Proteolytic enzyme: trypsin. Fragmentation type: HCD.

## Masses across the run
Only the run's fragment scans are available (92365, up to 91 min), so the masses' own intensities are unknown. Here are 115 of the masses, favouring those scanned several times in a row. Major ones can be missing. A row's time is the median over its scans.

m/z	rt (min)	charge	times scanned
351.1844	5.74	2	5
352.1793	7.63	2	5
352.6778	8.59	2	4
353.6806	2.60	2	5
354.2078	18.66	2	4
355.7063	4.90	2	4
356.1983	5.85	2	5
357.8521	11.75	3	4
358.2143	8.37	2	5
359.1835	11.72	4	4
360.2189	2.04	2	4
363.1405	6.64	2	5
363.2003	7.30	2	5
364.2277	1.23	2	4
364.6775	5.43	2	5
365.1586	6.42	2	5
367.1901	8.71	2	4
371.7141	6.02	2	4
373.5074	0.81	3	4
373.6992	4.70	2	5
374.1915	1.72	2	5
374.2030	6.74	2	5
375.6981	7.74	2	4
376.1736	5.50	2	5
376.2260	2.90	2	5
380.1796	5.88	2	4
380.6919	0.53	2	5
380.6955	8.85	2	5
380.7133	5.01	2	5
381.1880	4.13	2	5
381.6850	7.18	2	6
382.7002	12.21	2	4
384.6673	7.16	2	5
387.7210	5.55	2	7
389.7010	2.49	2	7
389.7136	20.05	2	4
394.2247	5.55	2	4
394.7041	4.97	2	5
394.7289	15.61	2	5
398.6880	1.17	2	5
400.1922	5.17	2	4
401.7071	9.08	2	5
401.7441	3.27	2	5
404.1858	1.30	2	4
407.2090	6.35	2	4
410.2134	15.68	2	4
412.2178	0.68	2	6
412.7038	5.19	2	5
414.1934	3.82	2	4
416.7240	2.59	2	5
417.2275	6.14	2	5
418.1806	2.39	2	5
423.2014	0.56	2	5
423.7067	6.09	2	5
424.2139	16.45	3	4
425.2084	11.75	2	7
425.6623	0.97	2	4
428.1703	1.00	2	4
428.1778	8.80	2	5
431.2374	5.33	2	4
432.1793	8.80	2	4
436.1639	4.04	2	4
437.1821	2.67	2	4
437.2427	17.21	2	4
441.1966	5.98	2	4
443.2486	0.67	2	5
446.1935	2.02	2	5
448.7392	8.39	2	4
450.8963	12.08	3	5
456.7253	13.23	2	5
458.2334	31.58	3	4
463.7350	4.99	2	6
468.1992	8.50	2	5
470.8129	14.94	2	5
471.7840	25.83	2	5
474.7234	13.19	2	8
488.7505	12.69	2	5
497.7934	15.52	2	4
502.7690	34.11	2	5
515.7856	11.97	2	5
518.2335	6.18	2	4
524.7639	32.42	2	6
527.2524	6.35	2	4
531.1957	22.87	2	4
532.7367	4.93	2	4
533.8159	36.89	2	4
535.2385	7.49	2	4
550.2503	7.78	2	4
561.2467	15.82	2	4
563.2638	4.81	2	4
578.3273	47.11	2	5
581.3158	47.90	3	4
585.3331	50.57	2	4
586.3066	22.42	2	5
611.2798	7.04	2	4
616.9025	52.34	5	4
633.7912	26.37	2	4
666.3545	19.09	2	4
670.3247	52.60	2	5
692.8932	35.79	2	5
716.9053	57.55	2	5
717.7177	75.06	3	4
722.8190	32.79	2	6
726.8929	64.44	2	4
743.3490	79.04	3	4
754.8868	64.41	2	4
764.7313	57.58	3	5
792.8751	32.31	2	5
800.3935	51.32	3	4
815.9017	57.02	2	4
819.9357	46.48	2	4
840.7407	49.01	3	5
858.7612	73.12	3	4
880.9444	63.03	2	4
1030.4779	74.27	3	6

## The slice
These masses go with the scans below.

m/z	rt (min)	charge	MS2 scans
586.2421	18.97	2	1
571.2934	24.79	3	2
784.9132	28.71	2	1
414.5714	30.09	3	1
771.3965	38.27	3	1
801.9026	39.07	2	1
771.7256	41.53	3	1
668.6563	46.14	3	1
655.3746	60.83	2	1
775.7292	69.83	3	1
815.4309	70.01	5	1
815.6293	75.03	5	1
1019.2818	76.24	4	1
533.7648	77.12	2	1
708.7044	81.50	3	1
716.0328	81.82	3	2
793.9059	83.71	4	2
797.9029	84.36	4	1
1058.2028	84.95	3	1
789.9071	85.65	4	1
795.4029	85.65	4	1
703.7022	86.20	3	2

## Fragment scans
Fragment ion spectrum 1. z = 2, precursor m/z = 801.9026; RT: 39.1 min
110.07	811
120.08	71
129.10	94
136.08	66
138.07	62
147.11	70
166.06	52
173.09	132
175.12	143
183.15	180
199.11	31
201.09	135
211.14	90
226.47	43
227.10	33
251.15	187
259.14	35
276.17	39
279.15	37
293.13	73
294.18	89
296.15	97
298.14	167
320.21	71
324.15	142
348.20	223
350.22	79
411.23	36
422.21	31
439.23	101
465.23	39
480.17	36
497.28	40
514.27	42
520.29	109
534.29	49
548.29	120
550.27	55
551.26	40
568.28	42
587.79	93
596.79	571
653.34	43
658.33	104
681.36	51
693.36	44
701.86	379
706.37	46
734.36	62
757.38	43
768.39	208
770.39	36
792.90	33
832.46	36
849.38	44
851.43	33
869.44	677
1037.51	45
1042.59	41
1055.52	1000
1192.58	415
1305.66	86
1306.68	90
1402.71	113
Peak assignments: y_1 (175.12) | y_2 (276.17) | y_3 (439.23) | y_4 (568.28) | y_5 (681.36) | y_6 (768.39) | y_7 (869.44) | y_8 (1055.52) | y_9 (1192.58) | y_9++ (596.79) | y_10 (1305.66) | y_10++ (653.34) | y_11 (1402.71) | y_11++ (701.86) | b_2 (201.09) | b_3 (298.14) | b_4 (411.23) | b_5 (548.29) | b_6 (734.36) | y_2-NH3 (259.14) | y_3-NH3 (422.21) | y_4-H2O (550.27) | y_7-H2O (851.43) | y_8-H2O (1037.51) | y_9-H2O++ (587.79) | y_12-H2O++ (757.38) | a_2 (173.09) | a_5 (520.29) | a_6 (706.37) | parent-H2O++ (792.90) | int PL-CO (183.15) | int EP-CO (199.11) | int PL (211.14) | int EP (227.10) | int LH (251.15) | int HW-CO (296.15) | int HW (324.15) | int PLH (348.20) | int PLHW (534.29) | imm. H (110.07) | imm. Y (136.08) | y_10 M+1 (1306.68)
Putative peptide: AEPLHWTSLEYTR
Certainty: 99%

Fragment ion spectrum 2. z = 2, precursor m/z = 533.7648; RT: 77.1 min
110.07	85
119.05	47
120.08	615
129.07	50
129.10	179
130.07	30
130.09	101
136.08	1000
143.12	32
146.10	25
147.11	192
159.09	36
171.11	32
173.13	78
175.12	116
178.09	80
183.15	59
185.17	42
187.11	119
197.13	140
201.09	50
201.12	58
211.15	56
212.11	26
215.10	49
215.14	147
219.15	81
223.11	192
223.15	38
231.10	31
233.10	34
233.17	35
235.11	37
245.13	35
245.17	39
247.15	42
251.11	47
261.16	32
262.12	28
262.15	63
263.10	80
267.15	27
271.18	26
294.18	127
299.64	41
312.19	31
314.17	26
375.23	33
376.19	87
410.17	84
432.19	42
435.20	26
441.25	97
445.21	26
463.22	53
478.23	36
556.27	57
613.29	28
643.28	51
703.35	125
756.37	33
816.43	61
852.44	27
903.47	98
Peak assignments: y_1 (147.11) | y_2 (294.18) | y_3 (441.25) | y_4 (556.27) | y_5 (703.35) | y_6 (816.43) | y_7 (903.47) | b_2 (251.11) | y_1-H2O (129.10) | y_1-NH3 (130.09) | b_2-H2O (233.10) | a_2 (223.11) | int SL-CO (173.13) | int SL (201.12) | int LF-CO (233.17) | int FD-CO (235.11) | int LF (261.16) | int FD (263.10) | int LFD (376.19) | int FDF (410.17) | int SLFD (463.22) | imm. F (120.08) | imm. Y (136.08)
Putative peptide: YSLFDFFK
Certainty: 99%

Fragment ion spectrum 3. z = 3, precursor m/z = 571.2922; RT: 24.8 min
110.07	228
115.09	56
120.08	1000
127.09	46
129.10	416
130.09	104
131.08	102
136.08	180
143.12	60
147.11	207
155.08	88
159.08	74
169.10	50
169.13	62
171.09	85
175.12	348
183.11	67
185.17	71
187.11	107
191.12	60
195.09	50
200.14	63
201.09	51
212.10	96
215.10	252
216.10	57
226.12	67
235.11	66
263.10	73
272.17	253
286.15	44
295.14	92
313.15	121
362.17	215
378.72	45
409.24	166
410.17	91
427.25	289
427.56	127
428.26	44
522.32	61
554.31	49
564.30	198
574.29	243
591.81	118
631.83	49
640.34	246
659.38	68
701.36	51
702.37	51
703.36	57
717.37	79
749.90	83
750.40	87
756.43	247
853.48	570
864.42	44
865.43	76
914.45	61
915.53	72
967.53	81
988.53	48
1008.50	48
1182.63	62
Peak assignments: y_1 (175.12) | y_2 (272.17) | y_3 (409.24) | y_4 (522.32) | y_5 (659.38) | y_6 (756.43) | y_6++ (378.72) | y_7 (853.48) | y_7++ (427.25) | y_8 (967.53) | y_11 (1182.63) | y_11++ (591.81) | y_12++ (640.34) | b_2 (215.10) | b_3 (362.17) | y_12-NH3++ (631.83) | a_2 (187.11) | int PG-CO (127.09) | int GT-CO (131.08) | int PG (155.08) | int GT (159.08) | int AP (169.10) | int NP (212.10) | int APG (226.12) | int DF-CO (235.11) | int DF (263.10) | int TNP-H2O (295.14) | int TNP (313.15) | imm. H (110.07) | imm. F (120.08)
Putative peptide: VDFAPGGTNPPHIHPR
Certainty: 99%

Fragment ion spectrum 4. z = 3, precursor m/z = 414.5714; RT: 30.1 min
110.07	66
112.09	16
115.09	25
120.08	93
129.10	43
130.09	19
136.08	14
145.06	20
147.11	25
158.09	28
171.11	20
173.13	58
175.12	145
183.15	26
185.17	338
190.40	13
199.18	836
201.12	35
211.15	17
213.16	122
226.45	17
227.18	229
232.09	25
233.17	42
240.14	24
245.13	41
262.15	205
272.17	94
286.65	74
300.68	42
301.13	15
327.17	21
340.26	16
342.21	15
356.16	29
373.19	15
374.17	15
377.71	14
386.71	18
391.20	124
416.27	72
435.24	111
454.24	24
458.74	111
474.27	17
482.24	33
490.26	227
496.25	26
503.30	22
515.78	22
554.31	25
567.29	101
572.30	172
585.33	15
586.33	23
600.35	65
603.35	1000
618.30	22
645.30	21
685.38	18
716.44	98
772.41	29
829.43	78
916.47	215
Peak assignments: y_1 (175.12) | y_2 (272.17) | y_3 (435.24) | y_4 (572.30) | y_4++ (286.65) | y_5 (685.38) | y_6 (772.41) | y_6++ (386.71) | y_7 (829.43) | y_8 (916.47) | y_8++ (458.74) | b_2 (213.16) | y_1-NH3 (158.09) | y_6-H2O++ (377.71) | a_2 (185.17) | int SGS (232.09) | imm. H (110.07) | imm. R-NH3 (112.09) | imm. Y (136.08)
Putative peptide: VLISGSIHYPR
Certainty: 60%
Other contenders: ILVSGSIHYPR (20%); IVISGSIHYPR (15%)
The evidence is split between these peptides.

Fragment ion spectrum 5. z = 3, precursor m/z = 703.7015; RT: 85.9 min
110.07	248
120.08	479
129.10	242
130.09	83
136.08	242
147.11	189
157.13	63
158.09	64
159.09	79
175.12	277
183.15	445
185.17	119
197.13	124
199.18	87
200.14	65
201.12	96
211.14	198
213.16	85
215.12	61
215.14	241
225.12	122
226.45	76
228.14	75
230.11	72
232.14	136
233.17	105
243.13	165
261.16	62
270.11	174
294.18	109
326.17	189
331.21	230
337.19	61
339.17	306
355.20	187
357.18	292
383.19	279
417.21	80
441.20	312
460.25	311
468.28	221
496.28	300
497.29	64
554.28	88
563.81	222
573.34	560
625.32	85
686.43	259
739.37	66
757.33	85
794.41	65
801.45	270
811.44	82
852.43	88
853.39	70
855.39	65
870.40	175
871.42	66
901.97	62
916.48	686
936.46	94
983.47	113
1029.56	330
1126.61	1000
Peak assignments: y_1 (175.12) | y_2 (232.14) | y_3 (331.21) | y_4 (460.25) | y_5 (573.34) | y_6 (686.43) | y_7 (801.45) | y_8 (916.48) | y_9 (1029.56) | y_10 (1126.61) | y_10++ (563.81) | y_15++ (811.44) | b_2 (243.13) | b_3 (357.18) | b_7 (757.33) | b_8 (870.40) | y_1-NH3 (158.09) | y_2-NH3 (215.12) | b_2-H2O (225.12) | b_3-H2O (339.17) | a_2 (215.14) | int LP-CO (183.15) | int IN-CO (200.14) | int LP (211.14) | int IN (228.14) | int PN(deam)G (270.11) | int PLD (326.17) | int PN(deam)GL (383.19) | int PLDD (441.20) | int PN(deam)GLL (496.28) | int PLDDI (554.28)
Putative peptide: EINMPN(deam)GLLPLDDILEVGR
Certainty: 95%

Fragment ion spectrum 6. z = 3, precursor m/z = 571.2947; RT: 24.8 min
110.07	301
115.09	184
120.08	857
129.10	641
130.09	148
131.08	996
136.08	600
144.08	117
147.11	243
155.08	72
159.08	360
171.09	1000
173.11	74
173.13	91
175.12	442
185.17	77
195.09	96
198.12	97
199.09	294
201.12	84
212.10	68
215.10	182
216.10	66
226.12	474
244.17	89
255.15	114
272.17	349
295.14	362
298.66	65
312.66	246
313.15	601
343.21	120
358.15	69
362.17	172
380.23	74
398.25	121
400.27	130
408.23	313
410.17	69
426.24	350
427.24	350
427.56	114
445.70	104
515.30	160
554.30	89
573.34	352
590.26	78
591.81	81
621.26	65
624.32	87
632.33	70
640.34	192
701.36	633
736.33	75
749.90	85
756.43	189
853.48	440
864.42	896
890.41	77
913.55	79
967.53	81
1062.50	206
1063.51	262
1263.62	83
The same precursor as scan 3 and at about the same time. Shared peaks include that scan's y_1, y_2, y_6, y_7, y_7++, y_8, y_11++ and y_12++.
Peak assignments: y_1 (175.12) | y_2 (272.17) | y_6 (756.43) | y_7 (853.48) | y_7++ (427.24) | y_8 (967.53) | y_11++ (591.81) | y_12++ (640.34) | b_2 (215.10) | b_3 (362.17) | y_2-NH3 (255.15) | int PGG (212.10) | int APG (226.12) | int TNP-H2O (295.14) | int TNP (313.15) | imm. H (110.07) | imm. F (120.08)
Putative peptide: VDFAPGGTNPPHIHPR
Certainty: 99%

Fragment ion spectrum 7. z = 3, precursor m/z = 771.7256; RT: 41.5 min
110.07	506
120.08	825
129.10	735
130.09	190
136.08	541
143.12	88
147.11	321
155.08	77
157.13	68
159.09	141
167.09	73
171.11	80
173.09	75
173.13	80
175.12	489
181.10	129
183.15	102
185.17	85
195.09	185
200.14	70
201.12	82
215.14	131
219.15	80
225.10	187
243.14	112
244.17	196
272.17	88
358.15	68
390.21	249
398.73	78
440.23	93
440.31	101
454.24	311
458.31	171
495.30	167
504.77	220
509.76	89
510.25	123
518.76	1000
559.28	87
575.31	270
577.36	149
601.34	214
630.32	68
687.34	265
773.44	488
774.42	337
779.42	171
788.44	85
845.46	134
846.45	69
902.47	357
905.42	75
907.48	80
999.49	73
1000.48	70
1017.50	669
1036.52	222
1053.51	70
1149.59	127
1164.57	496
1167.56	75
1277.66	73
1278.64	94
Peak assignments: y_1 (175.12) | y_4 (458.31) | y_7 (788.44) | y_8 (845.46) | y_9 (902.47) | y_10 (1017.50) | y_11 (1164.57) | y_12 (1277.66) | b_5 (577.36) | b_7 (779.42) | b_7++ (390.21) | b_8 (907.48) | b_8++ (454.24) | b_9 (1036.52) | b_9++ (518.76) | b_10++ (575.31) | y_10-H2O (999.49) | y_10-NH3 (1000.48) | y_12-H2O++ (630.32) | b_9-H2O++ (509.76) | b_9-NH3++ (510.25) | int GL-CO (143.12) | int GL (171.11) | int EL-CO (215.14) | int HS (225.10) | int EL (243.14) | imm. H (110.07) | imm. F (120.08)
Putative peptide: RGLLHSDQELFN(deam)GGSQDALVR
Certainty: 99%

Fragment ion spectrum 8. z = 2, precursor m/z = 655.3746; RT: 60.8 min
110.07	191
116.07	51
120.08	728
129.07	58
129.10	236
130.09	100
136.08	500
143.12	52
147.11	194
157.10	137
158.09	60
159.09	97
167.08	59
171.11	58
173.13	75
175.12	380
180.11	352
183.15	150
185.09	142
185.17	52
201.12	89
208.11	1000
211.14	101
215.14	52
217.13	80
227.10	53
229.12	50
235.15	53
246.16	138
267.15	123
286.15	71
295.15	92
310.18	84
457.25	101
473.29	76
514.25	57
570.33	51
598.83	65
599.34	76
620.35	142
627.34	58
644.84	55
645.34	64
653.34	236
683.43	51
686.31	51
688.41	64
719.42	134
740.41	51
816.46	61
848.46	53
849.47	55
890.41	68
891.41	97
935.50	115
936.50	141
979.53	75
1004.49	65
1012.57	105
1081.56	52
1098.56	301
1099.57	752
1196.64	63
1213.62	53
Peak assignments: y_1 (147.11) | y_2 (310.18) | y_3 (457.25) | y_4 (570.33) | y_8 (1012.57) | y_10 (1196.64) | y_10++ (598.83) | b_2 (211.14) | b_5 (514.25) | b_6 (627.34) | b_7 (740.41) | y_1-H2O (129.10) | y_1-NH3 (130.09) | a_2 (183.15) | a_6 (599.34) | imm. F (120.08) | imm. Y (136.08)
Putative peptide: LPSSEILLFYK
Certainty: 99%

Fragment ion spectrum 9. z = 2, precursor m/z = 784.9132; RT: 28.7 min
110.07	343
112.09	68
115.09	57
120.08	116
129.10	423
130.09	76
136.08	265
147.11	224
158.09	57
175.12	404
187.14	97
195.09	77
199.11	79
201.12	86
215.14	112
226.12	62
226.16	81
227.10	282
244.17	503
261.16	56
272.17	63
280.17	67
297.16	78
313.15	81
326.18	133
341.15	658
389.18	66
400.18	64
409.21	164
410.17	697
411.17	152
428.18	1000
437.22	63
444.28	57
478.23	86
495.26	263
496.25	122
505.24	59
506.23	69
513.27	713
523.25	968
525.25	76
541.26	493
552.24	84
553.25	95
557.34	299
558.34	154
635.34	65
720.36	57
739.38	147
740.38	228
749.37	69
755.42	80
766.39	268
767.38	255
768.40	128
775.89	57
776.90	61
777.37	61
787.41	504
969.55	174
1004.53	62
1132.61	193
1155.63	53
Peak assignments: y_1 (175.12) | y_2 (272.17) | y_6 (755.42) | y_8 (969.55) | y_9 (1132.61) | y_10++ (635.34) | b_4 (437.22) | y_1-NH3 (158.09) | a_2 (201.12) | imm. H (110.07) | imm. R-NH3 (112.09) | imm. Y (136.08)
Putative peptide: EVAHYTLNQIQPR
Certainty: 90%

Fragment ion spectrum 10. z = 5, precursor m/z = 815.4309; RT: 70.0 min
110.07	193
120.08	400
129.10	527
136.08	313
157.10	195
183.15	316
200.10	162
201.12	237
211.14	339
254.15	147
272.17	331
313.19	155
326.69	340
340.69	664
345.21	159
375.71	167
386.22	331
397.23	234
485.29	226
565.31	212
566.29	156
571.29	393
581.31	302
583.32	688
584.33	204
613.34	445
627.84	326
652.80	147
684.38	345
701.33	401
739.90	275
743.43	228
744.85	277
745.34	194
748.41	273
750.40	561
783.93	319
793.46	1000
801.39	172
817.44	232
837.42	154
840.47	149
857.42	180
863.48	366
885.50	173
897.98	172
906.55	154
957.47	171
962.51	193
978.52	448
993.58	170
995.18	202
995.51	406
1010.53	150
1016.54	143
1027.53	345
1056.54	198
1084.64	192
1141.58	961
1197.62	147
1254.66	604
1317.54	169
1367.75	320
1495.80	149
Peak assignments: y_2 (272.17) | y_3 (386.22) | y_4 (485.29) | y_5 (613.34) | y_6 (750.40) | y_6++ (375.71) | y_7 (863.48) | y_8 (978.52) | y_9 (1141.58) | y_9++ (571.29) | y_10 (1254.66) | y_10++ (627.84) | y_11 (1367.75) | y_11++ (684.38) | y_12 (1495.80) | y_12++ (748.41) | y_13++ (783.93) | y_14++ (840.47) | y_15++ (897.98) | y_16++ (962.51) | y_25+++ (995.18) | y_26+++ (1027.53) | y_27+++ (1056.54) | b_6 (583.32) | b_7++ (340.69) | b_8 (793.46) | b_8++ (397.23) | b_9 (906.55) | b_10 (993.58) | b_22++ (1197.62) | y_12-NH3++ (739.90) | b_6-H2O (565.31) | b_6-NH3 (566.29) | b_19-NH3++ (1010.53) | int GV-CO (129.10) | int GV (157.10) | int PL-CO (183.15) | int AQ (200.10) | int IS (201.12) | int PL (211.14) | int PGV (254.15) | int SKP (313.19) | imm. H (110.07) | imm. Y (136.08) | y_25+++ M+1 (995.51)
Putative peptide: NSKPGVPLISPPPHHDIYSIEDLAQLIYDLHQVNPR
Certainty: 99%

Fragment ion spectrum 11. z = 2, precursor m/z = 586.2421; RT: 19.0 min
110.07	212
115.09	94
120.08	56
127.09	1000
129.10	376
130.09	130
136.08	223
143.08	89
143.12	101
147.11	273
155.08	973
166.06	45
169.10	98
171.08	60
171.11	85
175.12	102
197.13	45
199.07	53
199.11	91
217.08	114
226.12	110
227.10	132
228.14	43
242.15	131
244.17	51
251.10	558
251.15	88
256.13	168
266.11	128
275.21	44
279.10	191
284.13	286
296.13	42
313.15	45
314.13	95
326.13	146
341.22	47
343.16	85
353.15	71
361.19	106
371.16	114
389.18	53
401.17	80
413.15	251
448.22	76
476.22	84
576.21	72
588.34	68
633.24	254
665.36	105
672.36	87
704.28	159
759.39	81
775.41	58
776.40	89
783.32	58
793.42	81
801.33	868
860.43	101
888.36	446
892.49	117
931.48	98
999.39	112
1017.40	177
Peak assignments: -
Putative peptide: unidentified

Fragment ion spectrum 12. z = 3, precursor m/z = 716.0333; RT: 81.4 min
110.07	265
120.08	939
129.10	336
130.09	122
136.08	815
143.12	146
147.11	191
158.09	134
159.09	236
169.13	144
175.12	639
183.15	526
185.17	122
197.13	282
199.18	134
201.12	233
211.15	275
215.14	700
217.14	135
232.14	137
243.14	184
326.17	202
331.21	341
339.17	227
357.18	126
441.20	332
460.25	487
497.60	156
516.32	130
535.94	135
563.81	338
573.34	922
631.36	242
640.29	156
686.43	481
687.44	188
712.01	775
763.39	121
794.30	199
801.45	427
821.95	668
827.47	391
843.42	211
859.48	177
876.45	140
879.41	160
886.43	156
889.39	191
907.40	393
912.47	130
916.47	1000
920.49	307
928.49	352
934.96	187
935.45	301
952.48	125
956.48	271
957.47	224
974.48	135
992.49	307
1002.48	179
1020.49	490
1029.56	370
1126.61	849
Peak assignments: -
Putative peptide: unidentified

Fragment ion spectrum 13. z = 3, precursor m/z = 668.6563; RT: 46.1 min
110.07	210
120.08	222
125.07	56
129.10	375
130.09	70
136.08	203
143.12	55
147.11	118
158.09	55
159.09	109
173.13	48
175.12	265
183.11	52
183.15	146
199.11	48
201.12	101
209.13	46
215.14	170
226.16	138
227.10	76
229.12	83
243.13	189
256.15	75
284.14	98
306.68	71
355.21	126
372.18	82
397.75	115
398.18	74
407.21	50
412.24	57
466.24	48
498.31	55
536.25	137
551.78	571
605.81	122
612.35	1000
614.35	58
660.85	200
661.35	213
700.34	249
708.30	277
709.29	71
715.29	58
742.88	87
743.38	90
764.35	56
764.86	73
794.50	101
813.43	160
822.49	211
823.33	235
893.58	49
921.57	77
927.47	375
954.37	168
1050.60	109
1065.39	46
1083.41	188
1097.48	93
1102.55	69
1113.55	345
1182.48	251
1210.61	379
Peak assignments: y_1 (175.12) | y_3 (407.21) | y_4 (536.25) | y_6 (708.30) | y_7 (823.33) | y_8 (954.37) | y_9 (1083.41) | y_10 (1182.48) | b_4 (498.31) | b_5 (612.35) | b_5++ (306.68) | b_6++ (355.21) | b_7 (822.49) | b_9 (1050.60) | y_1-NH3 (158.09) | a_7 (794.50)
Putative peptide: IRVENPIVEMDGDEMTR
Certainty: 99%

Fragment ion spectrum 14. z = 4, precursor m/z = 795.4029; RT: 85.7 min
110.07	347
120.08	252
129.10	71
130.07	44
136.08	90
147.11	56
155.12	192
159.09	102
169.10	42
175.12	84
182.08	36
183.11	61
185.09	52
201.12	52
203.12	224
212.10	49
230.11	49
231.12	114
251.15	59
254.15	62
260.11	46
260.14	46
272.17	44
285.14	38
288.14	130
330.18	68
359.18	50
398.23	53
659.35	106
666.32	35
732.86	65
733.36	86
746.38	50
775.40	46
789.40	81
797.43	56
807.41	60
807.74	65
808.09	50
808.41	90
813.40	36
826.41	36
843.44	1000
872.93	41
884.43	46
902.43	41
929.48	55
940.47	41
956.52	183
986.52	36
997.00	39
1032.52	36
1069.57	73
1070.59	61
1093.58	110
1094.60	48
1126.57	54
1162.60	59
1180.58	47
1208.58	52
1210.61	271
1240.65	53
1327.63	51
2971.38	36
Peak assignments: y_1 (175.12) | y_6 (659.35) | y_6++ (330.18) | y_7 (746.38) | y_8 (843.44) | y_9 (956.52) | y_10 (1093.58) | y_11 (1240.65) | y_14++ (808.41) | y_16++ (940.47) | y_17++ (997.00) | y_18++ (1032.52) | y_20++ (1126.57) | y_22++ (1210.61) | y_22+++ (807.41) | b_2 (231.12) | b_3 (359.18) | y_8-NH3 (826.41) | a_2 (203.12) | int PA (169.10) | int PS (185.09) | int QT-H2O (212.10) | int QT (230.11) | int HL (251.15) | int FH (285.14) | int TW (288.14) | imm. H (110.07) | imm. F (120.08) | imm. W (159.09)
Putative peptide: VMQTWLPASTALLEMMIFHLPSPSTAQR with a sodium ion in place of a proton (+21.982 Da); the site is not settled
Certainty: 90%

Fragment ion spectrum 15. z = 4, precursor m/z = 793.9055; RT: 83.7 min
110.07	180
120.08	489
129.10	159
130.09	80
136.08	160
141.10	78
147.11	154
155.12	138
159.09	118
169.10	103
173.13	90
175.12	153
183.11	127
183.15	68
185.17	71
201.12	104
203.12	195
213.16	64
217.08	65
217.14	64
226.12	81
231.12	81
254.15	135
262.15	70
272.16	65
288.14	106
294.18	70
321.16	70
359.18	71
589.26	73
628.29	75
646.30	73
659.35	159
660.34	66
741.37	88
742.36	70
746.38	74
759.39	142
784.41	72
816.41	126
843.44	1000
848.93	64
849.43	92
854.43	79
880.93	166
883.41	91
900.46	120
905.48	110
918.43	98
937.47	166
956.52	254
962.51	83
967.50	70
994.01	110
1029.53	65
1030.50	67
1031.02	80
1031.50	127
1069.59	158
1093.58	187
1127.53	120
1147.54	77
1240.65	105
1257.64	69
Peak assignments: -
Putative peptide: no confident match

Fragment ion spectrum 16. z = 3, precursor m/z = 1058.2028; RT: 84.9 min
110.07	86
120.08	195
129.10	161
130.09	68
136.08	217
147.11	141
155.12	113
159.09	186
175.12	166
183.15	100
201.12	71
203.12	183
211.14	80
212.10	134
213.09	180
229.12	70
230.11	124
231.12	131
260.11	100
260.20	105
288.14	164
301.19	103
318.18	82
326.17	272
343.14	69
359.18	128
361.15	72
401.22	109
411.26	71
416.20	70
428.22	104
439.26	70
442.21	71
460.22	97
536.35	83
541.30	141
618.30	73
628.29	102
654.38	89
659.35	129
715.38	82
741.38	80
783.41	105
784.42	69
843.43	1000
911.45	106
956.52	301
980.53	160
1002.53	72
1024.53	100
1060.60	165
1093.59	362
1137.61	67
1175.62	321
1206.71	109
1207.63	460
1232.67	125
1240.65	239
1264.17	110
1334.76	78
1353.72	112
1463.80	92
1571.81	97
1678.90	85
Peak assignments: -
Putative peptide: unknown

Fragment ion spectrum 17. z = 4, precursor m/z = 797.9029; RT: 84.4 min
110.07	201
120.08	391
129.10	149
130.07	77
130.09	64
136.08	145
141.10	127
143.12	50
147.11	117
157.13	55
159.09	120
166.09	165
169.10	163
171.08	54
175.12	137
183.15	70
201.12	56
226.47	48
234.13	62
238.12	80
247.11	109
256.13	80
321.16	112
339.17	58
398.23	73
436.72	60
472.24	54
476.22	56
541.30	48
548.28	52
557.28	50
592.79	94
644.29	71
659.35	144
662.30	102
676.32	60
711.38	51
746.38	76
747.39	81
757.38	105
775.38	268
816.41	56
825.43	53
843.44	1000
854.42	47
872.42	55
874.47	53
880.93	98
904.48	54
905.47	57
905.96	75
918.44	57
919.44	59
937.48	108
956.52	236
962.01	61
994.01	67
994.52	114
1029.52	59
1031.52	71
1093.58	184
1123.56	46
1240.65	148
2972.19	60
Peak assignments: -
Putative peptide: none found

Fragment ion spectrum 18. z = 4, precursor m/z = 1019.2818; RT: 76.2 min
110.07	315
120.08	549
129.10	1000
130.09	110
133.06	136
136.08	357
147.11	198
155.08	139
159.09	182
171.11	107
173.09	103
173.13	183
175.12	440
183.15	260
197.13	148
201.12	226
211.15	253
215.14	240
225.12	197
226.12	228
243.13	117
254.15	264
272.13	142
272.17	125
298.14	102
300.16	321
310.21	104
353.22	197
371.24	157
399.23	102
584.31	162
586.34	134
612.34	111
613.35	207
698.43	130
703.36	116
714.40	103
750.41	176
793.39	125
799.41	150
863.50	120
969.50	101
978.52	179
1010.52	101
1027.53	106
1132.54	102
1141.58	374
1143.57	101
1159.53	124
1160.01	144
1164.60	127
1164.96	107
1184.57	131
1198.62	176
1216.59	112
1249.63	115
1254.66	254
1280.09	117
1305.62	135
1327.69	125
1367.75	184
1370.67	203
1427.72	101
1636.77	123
Against scan 10, this peptide measures about 0.98 Da heavier. Shared peaks include scan 10's y_5, y_6, y_7, y_8, y_9, y_10, y_11 and y_26+++. Shifted by that mass: scan 10's b_6 to 584.31.
Peak assignments: y_1 (175.12) | y_2 (272.17) | y_5 (613.35) | y_6 (750.41) | y_7 (863.50) | y_8 (978.52) | y_9 (1141.58) | y_10 (1254.66) | y_11 (1367.75) | y_26+++ (1027.53) | b_6 (584.31) | y_21-NH3++ (1249.63) | b_19-H2O++ (1010.52) | int PGV (254.15) | int DLA (300.16) | int VPL (310.21) | imm. H (110.07) | imm. Y (136.08)
Putative peptide: N(deam)SKPGVPLISPPPHHDIYSIEDLAQLIYDLHQVNPR
Certainty: 80%
Other contenders: something unlisted (20%)

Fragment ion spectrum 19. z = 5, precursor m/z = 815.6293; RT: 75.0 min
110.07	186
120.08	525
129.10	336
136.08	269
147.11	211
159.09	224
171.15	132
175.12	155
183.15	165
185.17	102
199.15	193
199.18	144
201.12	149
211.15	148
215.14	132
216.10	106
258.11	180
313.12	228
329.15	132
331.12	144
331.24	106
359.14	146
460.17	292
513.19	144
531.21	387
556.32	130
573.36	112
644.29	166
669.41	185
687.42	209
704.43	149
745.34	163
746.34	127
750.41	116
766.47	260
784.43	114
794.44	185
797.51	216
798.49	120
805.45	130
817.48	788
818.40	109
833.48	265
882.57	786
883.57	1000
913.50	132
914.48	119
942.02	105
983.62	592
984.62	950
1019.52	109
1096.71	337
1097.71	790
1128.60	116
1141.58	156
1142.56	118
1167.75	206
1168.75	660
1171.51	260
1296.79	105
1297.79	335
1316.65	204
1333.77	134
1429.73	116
Peak assignments: -
Putative peptide: unidentified

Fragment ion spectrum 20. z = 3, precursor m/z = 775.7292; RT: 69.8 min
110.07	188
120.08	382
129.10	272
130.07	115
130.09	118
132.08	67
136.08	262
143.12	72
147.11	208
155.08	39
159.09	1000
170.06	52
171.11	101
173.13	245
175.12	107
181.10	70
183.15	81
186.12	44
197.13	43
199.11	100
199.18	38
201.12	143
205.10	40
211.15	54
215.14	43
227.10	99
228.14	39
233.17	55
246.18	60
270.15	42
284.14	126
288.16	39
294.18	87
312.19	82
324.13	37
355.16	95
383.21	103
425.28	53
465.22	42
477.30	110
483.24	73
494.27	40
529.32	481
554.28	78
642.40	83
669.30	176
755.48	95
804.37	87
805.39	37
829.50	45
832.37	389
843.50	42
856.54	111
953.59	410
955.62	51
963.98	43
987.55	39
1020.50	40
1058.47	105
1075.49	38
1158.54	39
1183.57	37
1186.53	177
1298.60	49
Peak assignments: y_1 (147.11) | y_2 (246.18) | y_4 (529.32) | y_5 (642.40) | y_6 (755.48) | y_7 (856.54) | y_8 (953.59) | y_8++ (477.30) | b_4 (483.24) | b_5 (554.28) | b_6 (669.30) | b_7 (832.37) | b_8++ (465.22) | b_9 (1058.47) | b_10 (1186.53) | y_1-H2O (129.10) | y_1-NH3 (130.09) | a_2 (205.10) | a_7 (804.37) | int PT-CO (171.11) | int PT-H2O (181.10) | int LP-CO (183.15) | int TL-H2O (197.13) | int PT (199.11) | int LP (211.15) | int TL (215.14) | int PE (227.10) | int WP (284.14) | int PTL-H2O (294.18) | int PTL (312.19) | int HAD (324.13) | int PEQ (355.16) | int PWV (383.21) | imm. H (110.07) | imm. Y (136.08) | imm. W (159.09)
Putative peptide: TMIHADYPEQWPTLLPWVK
Certainty: 98%

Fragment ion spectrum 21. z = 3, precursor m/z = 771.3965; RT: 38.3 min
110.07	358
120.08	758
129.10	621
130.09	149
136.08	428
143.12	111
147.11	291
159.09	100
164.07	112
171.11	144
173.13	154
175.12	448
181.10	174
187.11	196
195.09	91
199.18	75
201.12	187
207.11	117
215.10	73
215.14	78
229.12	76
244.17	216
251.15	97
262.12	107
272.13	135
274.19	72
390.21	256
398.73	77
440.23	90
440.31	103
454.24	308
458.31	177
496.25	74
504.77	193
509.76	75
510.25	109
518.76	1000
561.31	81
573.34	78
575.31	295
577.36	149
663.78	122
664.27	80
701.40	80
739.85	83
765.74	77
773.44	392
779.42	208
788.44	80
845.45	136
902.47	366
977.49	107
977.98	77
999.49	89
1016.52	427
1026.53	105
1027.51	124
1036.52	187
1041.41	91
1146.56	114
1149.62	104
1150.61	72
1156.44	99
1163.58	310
Against scan 7, the neutral mass is about 0.99 Da lighter. The peaks in common include that scan's b_9, b_9++, b_10++, y_1, y_4, y_7, y_8 and y_9. Moved by the same mass: that scan's y_10 to 1016.52, y_11 to 1163.58.
Peak assignments: y_1 (175.12) | y_2 (274.19) | y_4 (458.31) | y_5 (573.34) | y_6 (701.40) | y_7 (788.44) | y_8 (845.45) | y_9 (902.47) | y_10 (1016.52) | y_11 (1163.58) | b_5 (577.36) | b_7 (779.42) | b_7++ (390.21) | b_8++ (454.24) | b_9 (1036.52) | b_9++ (518.76) | b_10 (1149.62) | b_10++ (575.31) | y_10-NH3 (999.49) | y_11-NH3 (1146.56) | b_9-H2O++ (509.76) | b_9-NH3++ (510.25) | int GL-CO (143.12) | int GL (171.11) | int LH (251.15) | int FN (262.12) | imm. H (110.07) | imm. F (120.08)
Putative peptide: RGLLHSDQELFNGGSQDALVR
Certainty: 99%

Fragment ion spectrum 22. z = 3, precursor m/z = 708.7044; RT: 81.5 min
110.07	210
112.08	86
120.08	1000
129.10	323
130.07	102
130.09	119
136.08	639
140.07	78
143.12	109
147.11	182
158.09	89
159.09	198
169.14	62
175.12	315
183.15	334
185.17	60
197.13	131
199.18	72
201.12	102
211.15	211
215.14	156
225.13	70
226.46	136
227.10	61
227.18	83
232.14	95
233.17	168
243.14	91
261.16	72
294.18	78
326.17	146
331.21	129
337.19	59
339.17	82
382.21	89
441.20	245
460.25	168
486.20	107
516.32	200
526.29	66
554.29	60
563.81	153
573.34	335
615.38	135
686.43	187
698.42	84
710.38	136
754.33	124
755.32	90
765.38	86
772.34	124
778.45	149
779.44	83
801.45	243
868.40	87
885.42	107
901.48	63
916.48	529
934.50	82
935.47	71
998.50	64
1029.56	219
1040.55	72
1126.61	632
Relative to scan 5, the neutral mass is about 15.01 Da heavier. The peaks in common include that scan's y_4, y_5, y_6, y_7, y_8, y_9, y_10 and y_10++. Moved by the same mass: scan 5's b_7 to 772.34, b_8 to 885.42.
Peak assignments: y_1 (175.12) | y_2 (232.14) | y_3 (331.21) | y_4 (460.25) | y_5 (573.34) | y_6 (686.43) | y_7 (801.45) | y_8 (916.48) | y_9 (1029.56) | y_10 (1126.61) | y_10++ (563.81) | b_2 (243.14) | b_7 (772.34) | b_8 (885.42) | b_9 (998.50) | y_1-NH3 (158.09) | b_2-H2O (225.13) | b_3-H2O (339.17) | b_4-H2O (486.20) | b_7-H2O (754.33) | b_8-NH3 (868.40) | b_9-CH4SO (934.50) | a_2 (215.14) | int PLD (326.17) | int PNGL (382.21) | int PLDD (441.20)
Putative peptide: EINM(ox)PNGLLPLDDILEVGR
Certainty: 99%

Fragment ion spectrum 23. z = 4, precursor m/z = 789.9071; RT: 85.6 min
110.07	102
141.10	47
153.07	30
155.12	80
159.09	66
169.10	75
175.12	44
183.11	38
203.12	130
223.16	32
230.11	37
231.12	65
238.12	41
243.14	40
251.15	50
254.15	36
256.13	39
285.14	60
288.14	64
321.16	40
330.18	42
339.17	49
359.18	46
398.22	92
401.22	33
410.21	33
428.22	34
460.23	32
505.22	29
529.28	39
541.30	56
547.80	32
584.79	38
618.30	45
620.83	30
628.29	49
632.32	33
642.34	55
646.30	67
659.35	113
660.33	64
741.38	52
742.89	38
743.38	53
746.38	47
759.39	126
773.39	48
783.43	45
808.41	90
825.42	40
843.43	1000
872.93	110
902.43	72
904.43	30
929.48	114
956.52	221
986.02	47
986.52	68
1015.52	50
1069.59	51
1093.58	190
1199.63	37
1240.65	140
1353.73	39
Compared with scan 14, the neutral mass is about 21.98 Da lighter. The peaks in common include scan 14's y_6, y_6++, y_7, y_8, y_9, y_10, y_11 and y_14++. Moved by the same mass, divided by the ion's charge: scan 14's y_16++ to 929.48, y_17++ to 986.02, y_22++ to 1199.63.
Peak assignments: y_1 (175.12) | y_6 (659.35) | y_6++ (330.18) | y_7 (746.38) | y_8 (843.43) | y_9 (956.52) | y_10 (1093.58) | y_11 (1240.65) | y_11++ (620.83) | y_12 (1353.73) | y_13++ (742.89) | y_14++ (808.41) | y_15++ (872.93) | y_16++ (929.48) | y_17++ (986.02) | y_22++ (1199.63) | b_2 (231.12) | b_3 (359.18) | b_4 (460.23) | b_5 (646.30) | b_6 (759.39) | y_8-H2O (825.42) | b_5-H2O (628.29) | b_6-H2O (741.38) | a_2 (203.12) | int PA-CO (141.10) | int PA (169.10) | int HL-CO (223.16) | int QT (230.11) | int PAS-H2O (238.12) | int LE (243.14) | int HL (251.15) | int PAS (256.13) | int FH (285.14) | int TW (288.14) | int IFH (398.22) | int TWL (401.22) | int PASTA (428.22) | int LEMM (505.22) | int QTWL (529.28) | int PASTAL (541.30) | imm. H (110.07) | imm. W (159.09) | y_17++ M+1 (986.52)
Putative peptide: VMQTWLPASTALLEMMIFHLPSPSTAQR
Certainty: 99%

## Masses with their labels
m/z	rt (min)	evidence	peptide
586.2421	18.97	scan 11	unlabelled
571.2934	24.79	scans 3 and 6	VDFAPGGTNPPHIHPR
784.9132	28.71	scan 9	EVAHYTLNQIQPR
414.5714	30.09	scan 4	VLISGSIHYPR (uncertain)
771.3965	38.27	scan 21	RGLLHSDQELFNGGSQDALVR
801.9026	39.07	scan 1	AEPLHWTSLEYTR
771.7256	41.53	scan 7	RGLLHSDQELFN(deam)GGSQDALVR
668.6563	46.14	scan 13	IRVENPIVEMDGDEMTR
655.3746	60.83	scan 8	LPSSEILLFYK
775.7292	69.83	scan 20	TMIHADYPEQWPTLLPWVK
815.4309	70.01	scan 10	NSKPGVPLISPPPHHDIYSIEDLAQLIYDLHQVNPR
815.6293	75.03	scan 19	unlabelled
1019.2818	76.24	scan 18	N(deam)SKPGVPLISPPPHHDIYSIEDLAQLIYDLHQVNPR (uncertain)
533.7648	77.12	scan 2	YSLFDFFK
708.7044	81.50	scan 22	EINM(ox)PNGLLPLDDILEVGR
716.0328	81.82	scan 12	unlabelled
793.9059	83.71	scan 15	unlabelled
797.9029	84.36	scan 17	unlabelled
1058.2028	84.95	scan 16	unlabelled
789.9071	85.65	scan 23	VMQTWLPASTALLEMMIFHLPSPSTAQR
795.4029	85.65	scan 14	VMQTWLPASTALLEMMIFHLPSPSTAQR with a sodium ion in place of a proton (+21.982 Da) (unlocalised)
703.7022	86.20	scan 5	EINMPN(deam)GLLPLDDILEVGR